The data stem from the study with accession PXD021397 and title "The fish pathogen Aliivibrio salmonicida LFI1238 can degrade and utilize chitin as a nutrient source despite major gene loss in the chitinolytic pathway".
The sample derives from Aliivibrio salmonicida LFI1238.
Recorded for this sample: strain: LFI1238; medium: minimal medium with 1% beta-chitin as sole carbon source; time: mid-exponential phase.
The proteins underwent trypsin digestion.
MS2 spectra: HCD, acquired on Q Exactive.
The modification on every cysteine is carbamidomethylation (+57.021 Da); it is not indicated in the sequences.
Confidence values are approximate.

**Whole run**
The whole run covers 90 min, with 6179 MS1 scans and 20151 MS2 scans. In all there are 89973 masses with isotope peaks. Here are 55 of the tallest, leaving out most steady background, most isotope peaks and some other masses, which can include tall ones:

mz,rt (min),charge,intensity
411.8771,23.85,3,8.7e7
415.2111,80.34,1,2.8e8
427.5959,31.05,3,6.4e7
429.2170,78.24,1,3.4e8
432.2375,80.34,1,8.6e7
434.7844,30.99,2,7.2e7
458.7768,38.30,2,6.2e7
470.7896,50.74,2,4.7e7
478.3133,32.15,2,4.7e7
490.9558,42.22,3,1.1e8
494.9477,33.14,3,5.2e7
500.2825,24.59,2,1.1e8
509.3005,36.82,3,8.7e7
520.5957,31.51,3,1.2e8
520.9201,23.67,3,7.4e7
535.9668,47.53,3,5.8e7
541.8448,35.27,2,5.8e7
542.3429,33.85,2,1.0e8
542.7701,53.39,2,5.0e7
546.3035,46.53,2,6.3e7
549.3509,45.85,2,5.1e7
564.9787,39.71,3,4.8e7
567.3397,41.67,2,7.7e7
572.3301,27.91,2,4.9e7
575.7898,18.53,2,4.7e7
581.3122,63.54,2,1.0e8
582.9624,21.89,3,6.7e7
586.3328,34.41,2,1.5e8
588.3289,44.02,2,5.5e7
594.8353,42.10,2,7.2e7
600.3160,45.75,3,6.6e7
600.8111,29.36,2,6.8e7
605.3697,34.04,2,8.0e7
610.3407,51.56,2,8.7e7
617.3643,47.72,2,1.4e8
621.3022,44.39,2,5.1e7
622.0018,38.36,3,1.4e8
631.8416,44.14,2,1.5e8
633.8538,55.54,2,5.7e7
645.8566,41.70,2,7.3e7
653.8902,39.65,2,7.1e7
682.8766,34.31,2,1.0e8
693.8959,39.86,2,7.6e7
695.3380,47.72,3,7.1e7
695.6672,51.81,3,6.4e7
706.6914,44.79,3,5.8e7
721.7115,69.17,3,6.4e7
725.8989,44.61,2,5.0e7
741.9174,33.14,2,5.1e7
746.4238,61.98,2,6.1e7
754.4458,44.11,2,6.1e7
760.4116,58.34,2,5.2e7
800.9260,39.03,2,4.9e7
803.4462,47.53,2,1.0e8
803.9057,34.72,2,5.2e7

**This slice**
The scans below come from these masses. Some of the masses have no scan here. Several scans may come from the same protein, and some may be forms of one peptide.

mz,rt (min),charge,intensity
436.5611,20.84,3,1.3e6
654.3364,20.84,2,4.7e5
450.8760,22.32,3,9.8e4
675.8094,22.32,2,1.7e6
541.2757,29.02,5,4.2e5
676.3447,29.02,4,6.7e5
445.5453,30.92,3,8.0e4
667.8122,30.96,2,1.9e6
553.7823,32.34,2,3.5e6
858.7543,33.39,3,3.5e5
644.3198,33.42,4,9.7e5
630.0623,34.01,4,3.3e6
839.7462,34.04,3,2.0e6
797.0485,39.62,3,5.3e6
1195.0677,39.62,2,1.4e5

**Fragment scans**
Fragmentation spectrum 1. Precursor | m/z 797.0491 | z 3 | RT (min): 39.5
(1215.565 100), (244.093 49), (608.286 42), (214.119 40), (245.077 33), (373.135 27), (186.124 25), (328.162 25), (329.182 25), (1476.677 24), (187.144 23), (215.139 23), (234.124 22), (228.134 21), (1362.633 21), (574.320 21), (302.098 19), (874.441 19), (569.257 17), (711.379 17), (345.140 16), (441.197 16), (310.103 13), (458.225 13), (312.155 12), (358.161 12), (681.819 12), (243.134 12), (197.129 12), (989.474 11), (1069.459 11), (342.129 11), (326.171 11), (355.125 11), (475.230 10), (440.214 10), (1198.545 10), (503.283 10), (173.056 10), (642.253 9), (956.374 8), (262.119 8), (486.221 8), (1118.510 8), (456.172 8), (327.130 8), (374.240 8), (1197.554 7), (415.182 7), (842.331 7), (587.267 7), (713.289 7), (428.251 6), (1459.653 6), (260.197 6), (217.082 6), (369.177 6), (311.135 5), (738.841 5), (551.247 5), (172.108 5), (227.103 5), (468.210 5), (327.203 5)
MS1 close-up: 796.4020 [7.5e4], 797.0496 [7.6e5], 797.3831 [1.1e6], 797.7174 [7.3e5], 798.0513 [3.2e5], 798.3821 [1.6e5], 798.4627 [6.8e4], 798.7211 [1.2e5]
Identified fragments:
y2 260.197
y3 374.240
y4 503.283
y5 574.320
y6 711.379
y7 874.441
y8 989.474
y9 1118.510
y10 1215.565
y10++ 608.286
y11 1362.633
y11++ 681.819
y12 1476.677
y12++ 738.841
b3 244.093
b4 373.135
b5 486.221
b6 587.267
y9-NH3++ 551.247
y10-H2O 1197.554
y10-NH3 1198.545
y12-NH3 1459.653
b4-H2O 355.125
b5-H2O 468.210
b6-H2O 569.257
a4 345.140
a5 458.225
internal GD 173.056
internal NV-CO 186.124
internal LT-CO 187.144
internal LT-H2O 197.129
internal NV 214.119
internal LT 215.139
internal DE-CO 217.082
internal PE 227.103
internal IN 228.134
internal NF-CO 234.124
internal EL 243.134
internal DE 245.077
internal NF 262.119
internal GDE 302.098
internal INV 327.203
internal NVN 328.162
internal TIN 329.182
internal PED 342.129
internal DEL 358.161
internal GDEL 415.182
internal TINV 428.251
internal NVNF 475.230
internal PEDYH 642.253
internal PEDYHA 713.289
Peptide matches:
* AGDELTINVNFPEDYHAENLK (99%)

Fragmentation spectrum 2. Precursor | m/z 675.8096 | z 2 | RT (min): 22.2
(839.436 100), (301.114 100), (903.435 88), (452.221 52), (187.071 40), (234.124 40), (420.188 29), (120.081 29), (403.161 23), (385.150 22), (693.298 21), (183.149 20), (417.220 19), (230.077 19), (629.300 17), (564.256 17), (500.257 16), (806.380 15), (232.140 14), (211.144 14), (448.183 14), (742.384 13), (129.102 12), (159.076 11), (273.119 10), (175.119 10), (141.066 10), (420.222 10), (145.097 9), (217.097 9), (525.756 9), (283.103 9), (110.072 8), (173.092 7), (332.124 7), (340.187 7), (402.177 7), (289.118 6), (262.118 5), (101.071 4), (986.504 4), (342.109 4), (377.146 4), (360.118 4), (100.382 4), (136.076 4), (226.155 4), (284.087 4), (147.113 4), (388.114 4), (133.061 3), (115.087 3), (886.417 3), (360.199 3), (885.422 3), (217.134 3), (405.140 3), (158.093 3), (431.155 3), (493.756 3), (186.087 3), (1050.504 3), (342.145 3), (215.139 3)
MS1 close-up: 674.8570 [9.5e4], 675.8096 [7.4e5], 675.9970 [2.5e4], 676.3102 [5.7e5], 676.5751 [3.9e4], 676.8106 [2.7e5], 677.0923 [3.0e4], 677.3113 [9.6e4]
Identified fragments:
y1 175.119
y2 232.140
y3 360.199
y4 417.220
y5 564.256
y6 693.298
y7 806.380
y8 903.435
y8++ 452.221
y9 1050.504
y9++ 525.756
b2 187.071
b3 301.114
b4 448.183
y1-NH3 158.093
y5-CH4SO 500.257
y6-CH4SO 629.300
y7-CH4SO 742.384
y8-CH4SO 839.436
y8-H2O 885.422
y8-NH3 886.417
y8-CH4SO++ 420.222
y9-CH4SO 986.504
y9-CH4SO++ 493.756
b3-H2O 283.103
b3-NH3 284.087
b4-NH3 431.155
a2 159.076
a3 273.119
a4 420.188
internal PL-CO 183.149
internal GQ 186.087
internal PL 211.144
internal DN 230.077
internal NF-CO 234.124
internal NF 262.118
internal PLE 340.187
internal DNF 377.146
Imm-Q 101.071
Imm-F 120.081
Peptide matches:
* ADNFPLEM(+15.99)GQGR (99%)

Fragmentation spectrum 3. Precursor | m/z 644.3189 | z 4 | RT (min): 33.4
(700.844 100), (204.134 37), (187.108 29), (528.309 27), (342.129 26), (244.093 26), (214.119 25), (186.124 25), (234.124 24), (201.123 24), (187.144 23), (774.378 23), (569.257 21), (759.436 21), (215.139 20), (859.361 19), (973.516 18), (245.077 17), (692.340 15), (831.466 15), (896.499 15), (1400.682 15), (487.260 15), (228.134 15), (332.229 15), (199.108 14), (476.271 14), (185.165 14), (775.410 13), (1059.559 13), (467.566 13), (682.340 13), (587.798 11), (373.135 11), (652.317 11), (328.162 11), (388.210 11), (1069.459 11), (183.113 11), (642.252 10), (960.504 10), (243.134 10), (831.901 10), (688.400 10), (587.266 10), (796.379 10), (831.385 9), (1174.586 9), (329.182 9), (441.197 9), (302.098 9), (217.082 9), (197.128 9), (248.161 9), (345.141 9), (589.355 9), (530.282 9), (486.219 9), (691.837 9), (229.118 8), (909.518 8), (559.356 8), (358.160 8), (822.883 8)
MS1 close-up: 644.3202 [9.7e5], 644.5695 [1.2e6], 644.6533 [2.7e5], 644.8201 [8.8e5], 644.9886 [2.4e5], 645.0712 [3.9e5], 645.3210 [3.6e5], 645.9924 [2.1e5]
Relative to scan 1, the neutral mass is about 185.12 Da heavier. Shared peaks include scan 1's b3, b4, b5 and b6. Moved by the same mass: that scan's y3 to 559.356 (y5 here), y4 to 688.400 (y6 here), y5 to 759.436 (y7 here), y6 to 896.499 (y8 here), y7 to 1059.559 (y9 here).
Identified fragments:
y2 204.134
y3 332.229
y5 559.356
y6 688.400
y7 759.436
y8 896.499
y9 1059.559
y9++ 530.282
y10++ 587.798
y11++ 652.317
y12++ 700.844
y12+++ 467.566
y13++ 774.378
b3 244.093
b4 373.135
b5 486.219
b6 587.266
b13 1400.682
y2-H2O 186.124
y2-NH3 187.108
y12-H2O++ 691.837
y14-NH3++ 822.883
b6-H2O 569.257
b7-H2O 682.340
b8-H2O 796.379
a4 345.141
internal LT-CO 187.144
internal LT-H2O 197.128
internal NV 214.119
internal LT 215.139
internal DE-CO 217.082
internal IN 228.134
internal EL 243.134
internal DE 245.077
internal GDE 302.098
internal NVN 328.162
internal TIN 329.182
internal PED 342.129
internal DEL 358.160
internal PEDYH 642.252
Peptide matches:
* AGDELTINVNFPEDYHAENLKGK (99%)

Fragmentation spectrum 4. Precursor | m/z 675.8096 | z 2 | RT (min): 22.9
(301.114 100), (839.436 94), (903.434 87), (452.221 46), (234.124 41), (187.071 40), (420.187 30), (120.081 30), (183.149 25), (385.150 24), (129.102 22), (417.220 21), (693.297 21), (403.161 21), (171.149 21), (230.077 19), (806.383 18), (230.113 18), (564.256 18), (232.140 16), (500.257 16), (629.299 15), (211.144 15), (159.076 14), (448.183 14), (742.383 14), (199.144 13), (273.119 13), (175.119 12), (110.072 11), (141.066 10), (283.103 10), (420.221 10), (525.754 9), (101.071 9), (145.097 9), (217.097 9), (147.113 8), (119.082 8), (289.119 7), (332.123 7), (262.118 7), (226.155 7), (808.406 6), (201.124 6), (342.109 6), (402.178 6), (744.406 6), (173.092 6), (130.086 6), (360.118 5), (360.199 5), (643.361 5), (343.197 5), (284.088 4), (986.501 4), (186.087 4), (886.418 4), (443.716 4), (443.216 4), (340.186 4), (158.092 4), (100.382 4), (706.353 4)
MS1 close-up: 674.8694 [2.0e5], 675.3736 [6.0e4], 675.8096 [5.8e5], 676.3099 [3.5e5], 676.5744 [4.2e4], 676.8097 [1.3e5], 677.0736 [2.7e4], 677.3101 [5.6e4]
Same precursor as scan 2. Recurring here: scan 2's y3, y4, y5, y6, y7, y8, y8++ and y9++.
Identified fragments:
y1 175.119
y2 232.140
y3 360.199
y4 417.220
y5 564.256
y6 693.297
y7 806.383
y8 903.434
y8++ 452.221
y9++ 525.754
b2 187.071
b3 301.114
b4 448.183
y1-NH3 158.092
y5-CH4SO 500.257
y6-CH4SO 629.299
y7-CH4SO 742.383
y8-CH4SO 839.436
y8-CH4SO++ 420.221
y8-H2O++ 443.216
y9-CH4SO 986.501
b3-H2O 283.103
b3-NH3 284.088
a2 159.076
a3 273.119
a4 420.187
internal PL-CO 183.149
internal GQ 186.087
internal PL 211.144
internal DN 230.077
internal NF-CO 234.124
internal NF 262.118
internal PLE 340.186
Imm-Q 101.071
Imm-F 120.081
y8-H2O++ iso1 443.716
Peptide matches:
* ADNFPLEM(+15.99)GQGR (99%)

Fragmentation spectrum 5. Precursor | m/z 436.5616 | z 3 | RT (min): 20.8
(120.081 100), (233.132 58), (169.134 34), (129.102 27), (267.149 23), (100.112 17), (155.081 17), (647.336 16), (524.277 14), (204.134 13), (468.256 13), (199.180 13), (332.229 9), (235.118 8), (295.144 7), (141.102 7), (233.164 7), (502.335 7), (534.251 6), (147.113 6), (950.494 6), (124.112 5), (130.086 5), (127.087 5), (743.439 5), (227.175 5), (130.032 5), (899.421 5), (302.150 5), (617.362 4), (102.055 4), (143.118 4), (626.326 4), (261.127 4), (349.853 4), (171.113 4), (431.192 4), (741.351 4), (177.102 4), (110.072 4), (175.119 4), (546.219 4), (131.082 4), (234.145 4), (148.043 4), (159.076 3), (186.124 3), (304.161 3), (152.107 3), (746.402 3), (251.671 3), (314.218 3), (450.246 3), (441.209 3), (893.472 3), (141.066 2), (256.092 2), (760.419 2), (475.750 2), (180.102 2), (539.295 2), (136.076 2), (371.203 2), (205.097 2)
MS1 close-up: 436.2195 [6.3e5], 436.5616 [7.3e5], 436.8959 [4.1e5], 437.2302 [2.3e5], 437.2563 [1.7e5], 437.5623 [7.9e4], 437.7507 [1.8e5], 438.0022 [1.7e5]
Identified fragments:
y1 147.113
y2 204.134
y3 332.229
y5 502.335
y5++ 251.671
y6 617.362
y7 746.402
y8 893.472
y9 950.494
y9++ 475.750
y10++ 524.277
y10+++ 349.853
b2 261.127
y1-H2O 129.102
y1-NH3 130.086
y2-H2O 186.124
y3-H2O 314.218
a2 233.132
internal PG-CO 127.087
internal GI-CO 143.118
internal PG 155.081
internal GI 171.113
internal GF-CO 177.102
internal GF 205.097
internal PGF 302.150
internal PGFE 431.192
internal PGFED 546.219
Imm-E 102.055
Imm-F 120.081
Peptide matches:
* M(+15.99)IPGFEDGIKGK (99%)

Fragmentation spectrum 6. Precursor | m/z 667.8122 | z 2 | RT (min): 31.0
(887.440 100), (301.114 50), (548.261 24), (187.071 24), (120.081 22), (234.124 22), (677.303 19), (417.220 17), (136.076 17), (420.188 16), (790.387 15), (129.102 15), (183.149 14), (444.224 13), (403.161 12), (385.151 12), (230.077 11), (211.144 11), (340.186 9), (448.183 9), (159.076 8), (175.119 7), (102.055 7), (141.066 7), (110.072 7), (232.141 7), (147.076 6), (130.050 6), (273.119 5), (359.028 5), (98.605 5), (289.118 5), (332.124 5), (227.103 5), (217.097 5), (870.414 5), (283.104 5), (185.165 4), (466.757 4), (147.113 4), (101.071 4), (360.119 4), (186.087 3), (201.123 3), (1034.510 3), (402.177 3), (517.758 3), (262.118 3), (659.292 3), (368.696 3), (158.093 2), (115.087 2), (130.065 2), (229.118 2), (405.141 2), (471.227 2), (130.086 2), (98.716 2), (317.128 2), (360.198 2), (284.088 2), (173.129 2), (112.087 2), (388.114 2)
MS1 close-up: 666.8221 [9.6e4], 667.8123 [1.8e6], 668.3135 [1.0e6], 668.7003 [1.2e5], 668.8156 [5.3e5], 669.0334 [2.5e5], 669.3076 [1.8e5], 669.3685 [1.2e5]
Against scan 2, this peptide measures about 15.99 Da lighter. Shared peaks include that scan's b2, b3, b4, y1, y2, y3 and y4. Moved by the same mass, divided by the ion's charge: that scan's y5 to 548.261, y6 to 677.303, y7 to 790.387, y8 to 887.440, y8++ to 444.224.
Identified fragments:
y1 175.119
y2 232.141
y3 360.198
y4 417.220
y5 548.261
y6 677.303
y7 790.387
y8 887.440
y8++ 444.224
y9 1034.510
y9++ 517.758
b2 187.071
b3 301.114
b4 448.183
y1-NH3 158.093
y8-NH3 870.414
b3-H2O 283.104
b3-NH3 284.088
a2 159.076
a3 273.119
a4 420.188
precursor-NH3++ 659.292
internal PL-CO 183.149
internal GQ 186.087
internal PL 211.144
internal DN 230.077
internal NF-CO 234.124
internal NF 262.118
internal MGQ 317.128
internal PLE 340.186
internal PLEM 471.227
Imm-Q 101.071
Imm-E 102.055
Imm-R-NH3 112.087
Imm-F 120.081
Peptide matches:
* ADNFPLEMGQGR (99%)

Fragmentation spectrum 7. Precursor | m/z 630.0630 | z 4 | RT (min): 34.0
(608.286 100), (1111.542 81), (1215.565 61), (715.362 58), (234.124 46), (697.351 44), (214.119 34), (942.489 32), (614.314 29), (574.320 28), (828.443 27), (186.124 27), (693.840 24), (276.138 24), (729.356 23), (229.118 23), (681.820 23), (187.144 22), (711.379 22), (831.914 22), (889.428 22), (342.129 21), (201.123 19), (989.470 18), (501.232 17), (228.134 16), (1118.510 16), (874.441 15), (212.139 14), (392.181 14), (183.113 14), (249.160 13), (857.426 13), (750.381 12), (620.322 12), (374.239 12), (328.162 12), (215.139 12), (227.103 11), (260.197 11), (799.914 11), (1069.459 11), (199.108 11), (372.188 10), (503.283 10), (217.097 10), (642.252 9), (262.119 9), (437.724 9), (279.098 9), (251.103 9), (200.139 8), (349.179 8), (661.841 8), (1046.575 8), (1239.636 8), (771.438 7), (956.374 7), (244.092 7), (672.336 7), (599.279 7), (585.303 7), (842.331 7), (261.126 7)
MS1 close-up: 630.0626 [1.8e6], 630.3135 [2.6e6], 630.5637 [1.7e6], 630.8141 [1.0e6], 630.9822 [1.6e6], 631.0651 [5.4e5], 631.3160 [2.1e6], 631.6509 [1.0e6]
Against scan 1, this peptide measures about 128.10 Da heavier. The peaks in common include that scan's y5, y6, y7, y8, y9, y10, y10++ and y11++. Moved by the same mass: that scan's b3 to 372.188 (b4 here), b4 to 501.232 (b5 here), b5 to 614.314 (b6 here), b6 to 715.362 (b7 here).
Identified fragments:
y2 260.197
y3 374.239
y4 503.283
y5 574.320
y6 711.379
y7 874.441
y7++ 437.724
y8 989.470
y9 1118.510
y10 1215.565
y10++ 608.286
y11++ 681.820
b2 200.139
b4 372.188
b5 501.232
b6 614.314
b7 715.362
b8 828.443
b9 942.489
y10-H2O++ 599.279
b2-NH3 183.113
b7-H2O 697.351
b7-H2O++ 349.179
internal NV-CO 186.124
internal LT-CO 187.144
internal PE-CO 199.108
internal NV 214.119
internal LT 215.139
internal PE 227.103
internal IN 228.134
internal NF-CO 234.124
internal EN 244.092
internal DY-CO 251.103
internal NF 262.119
internal DY 279.098
internal NVN 328.162
internal PED 342.129
internal PEDYH 642.252
Peptide matches:
* KAGDELTINVNFPEDYHAENLK (99%)
Likely also present: IDYIM(+15.99)KPGEVGSGFSFK, charge 3, m/z 630.98; its peaks: b2 229.118, b3 392.181, y5 585.303, y6 672.336, y7 729.356, y11 1111.542, y12 1239.636

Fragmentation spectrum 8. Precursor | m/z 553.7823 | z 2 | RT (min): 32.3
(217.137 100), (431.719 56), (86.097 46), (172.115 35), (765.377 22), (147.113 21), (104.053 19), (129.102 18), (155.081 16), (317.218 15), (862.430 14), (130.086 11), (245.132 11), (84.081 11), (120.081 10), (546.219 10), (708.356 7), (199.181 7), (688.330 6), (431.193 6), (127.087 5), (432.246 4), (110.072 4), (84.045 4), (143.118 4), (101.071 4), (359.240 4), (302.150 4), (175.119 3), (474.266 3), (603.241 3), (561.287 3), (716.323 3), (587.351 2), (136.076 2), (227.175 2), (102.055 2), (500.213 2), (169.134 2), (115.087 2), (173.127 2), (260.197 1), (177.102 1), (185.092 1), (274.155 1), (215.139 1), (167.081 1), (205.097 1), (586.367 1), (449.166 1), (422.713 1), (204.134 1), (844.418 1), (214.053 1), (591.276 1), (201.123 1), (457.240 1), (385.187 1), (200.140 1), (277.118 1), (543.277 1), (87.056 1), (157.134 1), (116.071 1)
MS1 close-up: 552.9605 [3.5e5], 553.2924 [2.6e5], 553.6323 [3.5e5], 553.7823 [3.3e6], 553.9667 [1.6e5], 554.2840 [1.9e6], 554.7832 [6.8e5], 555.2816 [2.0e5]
Identified fragments:
y1 147.113
y2 260.197
y3 317.218
y4 432.246
y5 561.287
y6 708.356
y7 765.377
y8 862.430
y8++ 431.719
b2 245.132
y1-H2O 129.102
y1-NH3 130.086
y5-H2O 543.277
y8-H2O 844.418
y8-H2O++ 422.713
a2 217.137
internal PG-CO 127.087
internal PG 155.081
internal GF-CO 177.102
internal GF 205.097
internal FE 277.118
internal PGF 302.150
internal PGFE 431.193
internal GFED 449.166
internal PGFED 546.219
internal PGFEDG 603.241
Imm-E-H2O 84.045
Imm-K-NH3 84.081
Imm-L/I 86.097
Imm-E 102.055
Imm-M 104.053
Imm-F 120.081
Peptide matches:
* MIPGFEDGIK (99%)

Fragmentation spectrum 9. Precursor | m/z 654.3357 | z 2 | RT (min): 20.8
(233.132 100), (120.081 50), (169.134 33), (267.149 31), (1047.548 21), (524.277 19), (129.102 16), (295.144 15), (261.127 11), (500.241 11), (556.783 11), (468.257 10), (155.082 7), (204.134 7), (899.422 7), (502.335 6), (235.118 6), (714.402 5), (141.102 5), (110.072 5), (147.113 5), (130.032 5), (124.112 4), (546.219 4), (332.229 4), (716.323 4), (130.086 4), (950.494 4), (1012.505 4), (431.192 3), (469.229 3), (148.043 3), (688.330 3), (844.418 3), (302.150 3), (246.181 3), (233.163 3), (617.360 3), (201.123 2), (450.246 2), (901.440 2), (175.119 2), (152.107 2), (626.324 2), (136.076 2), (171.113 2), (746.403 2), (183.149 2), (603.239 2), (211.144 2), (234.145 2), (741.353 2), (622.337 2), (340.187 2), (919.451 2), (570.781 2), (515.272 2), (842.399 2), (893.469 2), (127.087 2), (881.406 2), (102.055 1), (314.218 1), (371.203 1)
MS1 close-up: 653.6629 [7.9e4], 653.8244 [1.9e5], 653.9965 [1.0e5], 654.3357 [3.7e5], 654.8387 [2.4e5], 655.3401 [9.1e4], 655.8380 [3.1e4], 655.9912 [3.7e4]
The same neutral mass as scan 5, in a different charge state and at about the same time. The peaks in common include scan 5's y2, y3, y5, y6, y7, y8, y9 and y10++.
Identified fragments:
y1 147.113
y2 204.134
y3 332.229
y5 502.335
y6 617.360
y7 746.403
y8 893.469
y9 950.494
y10 1047.548
y10++ 524.277
b2 261.127
y1-H2O 129.102
y1-NH3 130.086
y3-H2O 314.218
y10-H2O++ 515.272
a2 233.132
precursor-CH4SO++ 622.337
internal PG-CO 127.087
internal PG 155.082
internal GI 171.113
internal IP-CO 183.149
internal IP 211.144
internal PGF 302.150
internal PGFE 431.192
internal PGFED 546.219
internal PGFEDG 603.239
Imm-E 102.055
Imm-F 120.081
Peptide matches:
* M(+15.99)IPGFEDGIKGK (99%)

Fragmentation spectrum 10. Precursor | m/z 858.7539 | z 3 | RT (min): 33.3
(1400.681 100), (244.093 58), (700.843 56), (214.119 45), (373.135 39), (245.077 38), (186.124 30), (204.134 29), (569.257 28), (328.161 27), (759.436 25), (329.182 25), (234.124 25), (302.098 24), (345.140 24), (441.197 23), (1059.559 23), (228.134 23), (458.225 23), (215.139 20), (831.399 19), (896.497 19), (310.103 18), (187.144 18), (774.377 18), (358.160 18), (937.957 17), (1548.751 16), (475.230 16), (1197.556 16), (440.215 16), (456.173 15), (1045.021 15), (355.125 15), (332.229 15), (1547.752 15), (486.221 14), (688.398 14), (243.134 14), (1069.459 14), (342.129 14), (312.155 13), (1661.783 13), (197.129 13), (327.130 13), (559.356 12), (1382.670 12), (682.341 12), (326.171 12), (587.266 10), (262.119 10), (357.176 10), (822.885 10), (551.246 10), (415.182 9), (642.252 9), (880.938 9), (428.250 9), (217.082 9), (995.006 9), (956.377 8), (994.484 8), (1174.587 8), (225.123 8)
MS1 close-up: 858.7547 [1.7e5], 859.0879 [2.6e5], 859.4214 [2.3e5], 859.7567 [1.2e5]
The same neutral mass as scan 3, at another charge and at about the same time. The peaks in common include that scan's y3, y5, y6, y7, y8, y9, y12++ and y13++.
Identified fragments:
y2 204.134
y3 332.229
y5 559.356
y6 688.398
y7 759.436
y8 896.497
y9 1059.559
y12++ 700.843
y13 1547.752
y13++ 774.377
y14 1661.783
y14++ 831.399
y15++ 880.938
y16++ 937.957
y18++ 1045.021
b3 244.093
b4 373.135
b5 486.221
b6 587.266
b13 1400.681
y2-H2O 186.124
y14-NH3++ 822.885
b4-H2O 355.125
b6-H2O 569.257
b7-H2O 682.341
b13-H2O 1382.670
a4 345.140
a5 458.225
internal LT-CO 187.144
internal LT-H2O 197.129
internal NV 214.119
internal LT 215.139
internal DE-CO 217.082
internal EL-H2O 225.123
internal IN 228.134
internal NF-CO 234.124
internal EL 243.134
internal DE 245.077
internal NF 262.119
internal GDE 302.098
internal NVN 328.161
internal TIN 329.182
internal PED 342.129
internal ENL 357.176
internal DEL 358.160
internal GDEL 415.182
internal TINV 428.250
internal NVNF 475.230
internal PEDYH 642.252
y13 iso1 1548.751
Peptide matches:
* AGDELTINVNFPEDYHAENLKGK (99%)

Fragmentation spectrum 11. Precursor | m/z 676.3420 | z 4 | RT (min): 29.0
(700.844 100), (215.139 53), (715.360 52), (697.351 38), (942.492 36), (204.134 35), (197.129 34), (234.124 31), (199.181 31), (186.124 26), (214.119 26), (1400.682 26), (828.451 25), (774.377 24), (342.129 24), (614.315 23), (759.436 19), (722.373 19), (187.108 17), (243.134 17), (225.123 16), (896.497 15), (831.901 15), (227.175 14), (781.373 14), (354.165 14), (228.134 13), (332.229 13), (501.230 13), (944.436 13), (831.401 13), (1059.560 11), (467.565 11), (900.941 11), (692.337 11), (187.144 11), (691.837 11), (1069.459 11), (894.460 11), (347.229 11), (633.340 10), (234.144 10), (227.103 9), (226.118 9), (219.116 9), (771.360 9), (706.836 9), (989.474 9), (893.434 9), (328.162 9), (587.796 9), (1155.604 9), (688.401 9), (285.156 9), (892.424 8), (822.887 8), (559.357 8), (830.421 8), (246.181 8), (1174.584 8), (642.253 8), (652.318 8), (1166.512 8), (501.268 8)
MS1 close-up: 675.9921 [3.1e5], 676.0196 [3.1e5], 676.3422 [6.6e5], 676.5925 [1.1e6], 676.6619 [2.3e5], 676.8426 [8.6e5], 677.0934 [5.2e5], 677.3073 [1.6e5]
Relative to scan 3, this peptide measures about 128.09 Da heavier. Shared peaks include that scan's y7, y8, y9, y10++, y11++, y12++, y12+++ and y13++. Shifted by that mass: scan 3's b4 to 501.230 (b5 here), b5 to 614.315 (b6 here), b6 to 715.360 (b7 here).
Identified fragments:
y2 204.134
y3 332.229
y5 559.357
y6 688.401
y7 759.436
y8 896.497
y9 1059.560
y10 1174.584
y10++ 587.796
y11++ 652.318
y12 1400.682
y12++ 700.844
y12+++ 467.565
y13++ 774.377
y14++ 831.401
b5 501.230
b6 614.315
b7 715.360
b8 828.451
b9 942.492
b11 1155.604
y2-H2O 186.124
y2-NH3 187.108
y12-H2O++ 691.837
y12-NH3++ 692.337
y14-NH3++ 822.887
b7-H2O 697.351
internal LT-CO 187.144
internal LT-H2O 197.129
internal NV 214.119
internal LT 215.139
internal EL-H2O 225.123
internal PE 227.103
internal IN 228.134
internal EL 243.134
internal NVN 328.162
internal PED 342.129
internal PEDYH 642.253
y14++ iso1 831.901
Peptide matches:
* KAGDELTINVNFPEDYHAENLKGK (99%)

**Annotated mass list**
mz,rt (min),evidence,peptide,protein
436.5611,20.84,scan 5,M(+15.99)IPGFEDGIKGK,tig
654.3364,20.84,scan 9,M(+15.99)IPGFEDGIKGK,tig
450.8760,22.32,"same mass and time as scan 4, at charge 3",ADNFPLEM(+15.99)GQGR,tig
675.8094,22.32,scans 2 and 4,ADNFPLEM(+15.99)GQGR,tig
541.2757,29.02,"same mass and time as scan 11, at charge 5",KAGDELTINVNFPEDYHAENLKGK,tig
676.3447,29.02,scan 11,KAGDELTINVNFPEDYHAENLKGK,tig
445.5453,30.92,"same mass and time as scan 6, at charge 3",ADNFPLEMGQGR,tig
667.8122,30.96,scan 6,ADNFPLEMGQGR,tig
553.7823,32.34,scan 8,MIPGFEDGIK,tig
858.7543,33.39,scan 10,AGDELTINVNFPEDYHAENLKGK,tig
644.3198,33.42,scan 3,AGDELTINVNFPEDYHAENLKGK,tig
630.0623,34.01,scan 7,KAGDELTINVNFPEDYHAENLK,tig
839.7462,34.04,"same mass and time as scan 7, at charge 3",KAGDELTINVNFPEDYHAENLK,tig
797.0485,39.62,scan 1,AGDELTINVNFPEDYHAENLK,tig
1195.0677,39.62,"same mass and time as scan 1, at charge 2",AGDELTINVNFPEDYHAENLK,tig

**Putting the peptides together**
- Scans 1, 2, 3, 4, 5, 6, 7, 8, 9, 10 and 11: 7 peptides of Trigger factor (tig, B6EHK2). These scans cover residues 182-229 of its 432 residues.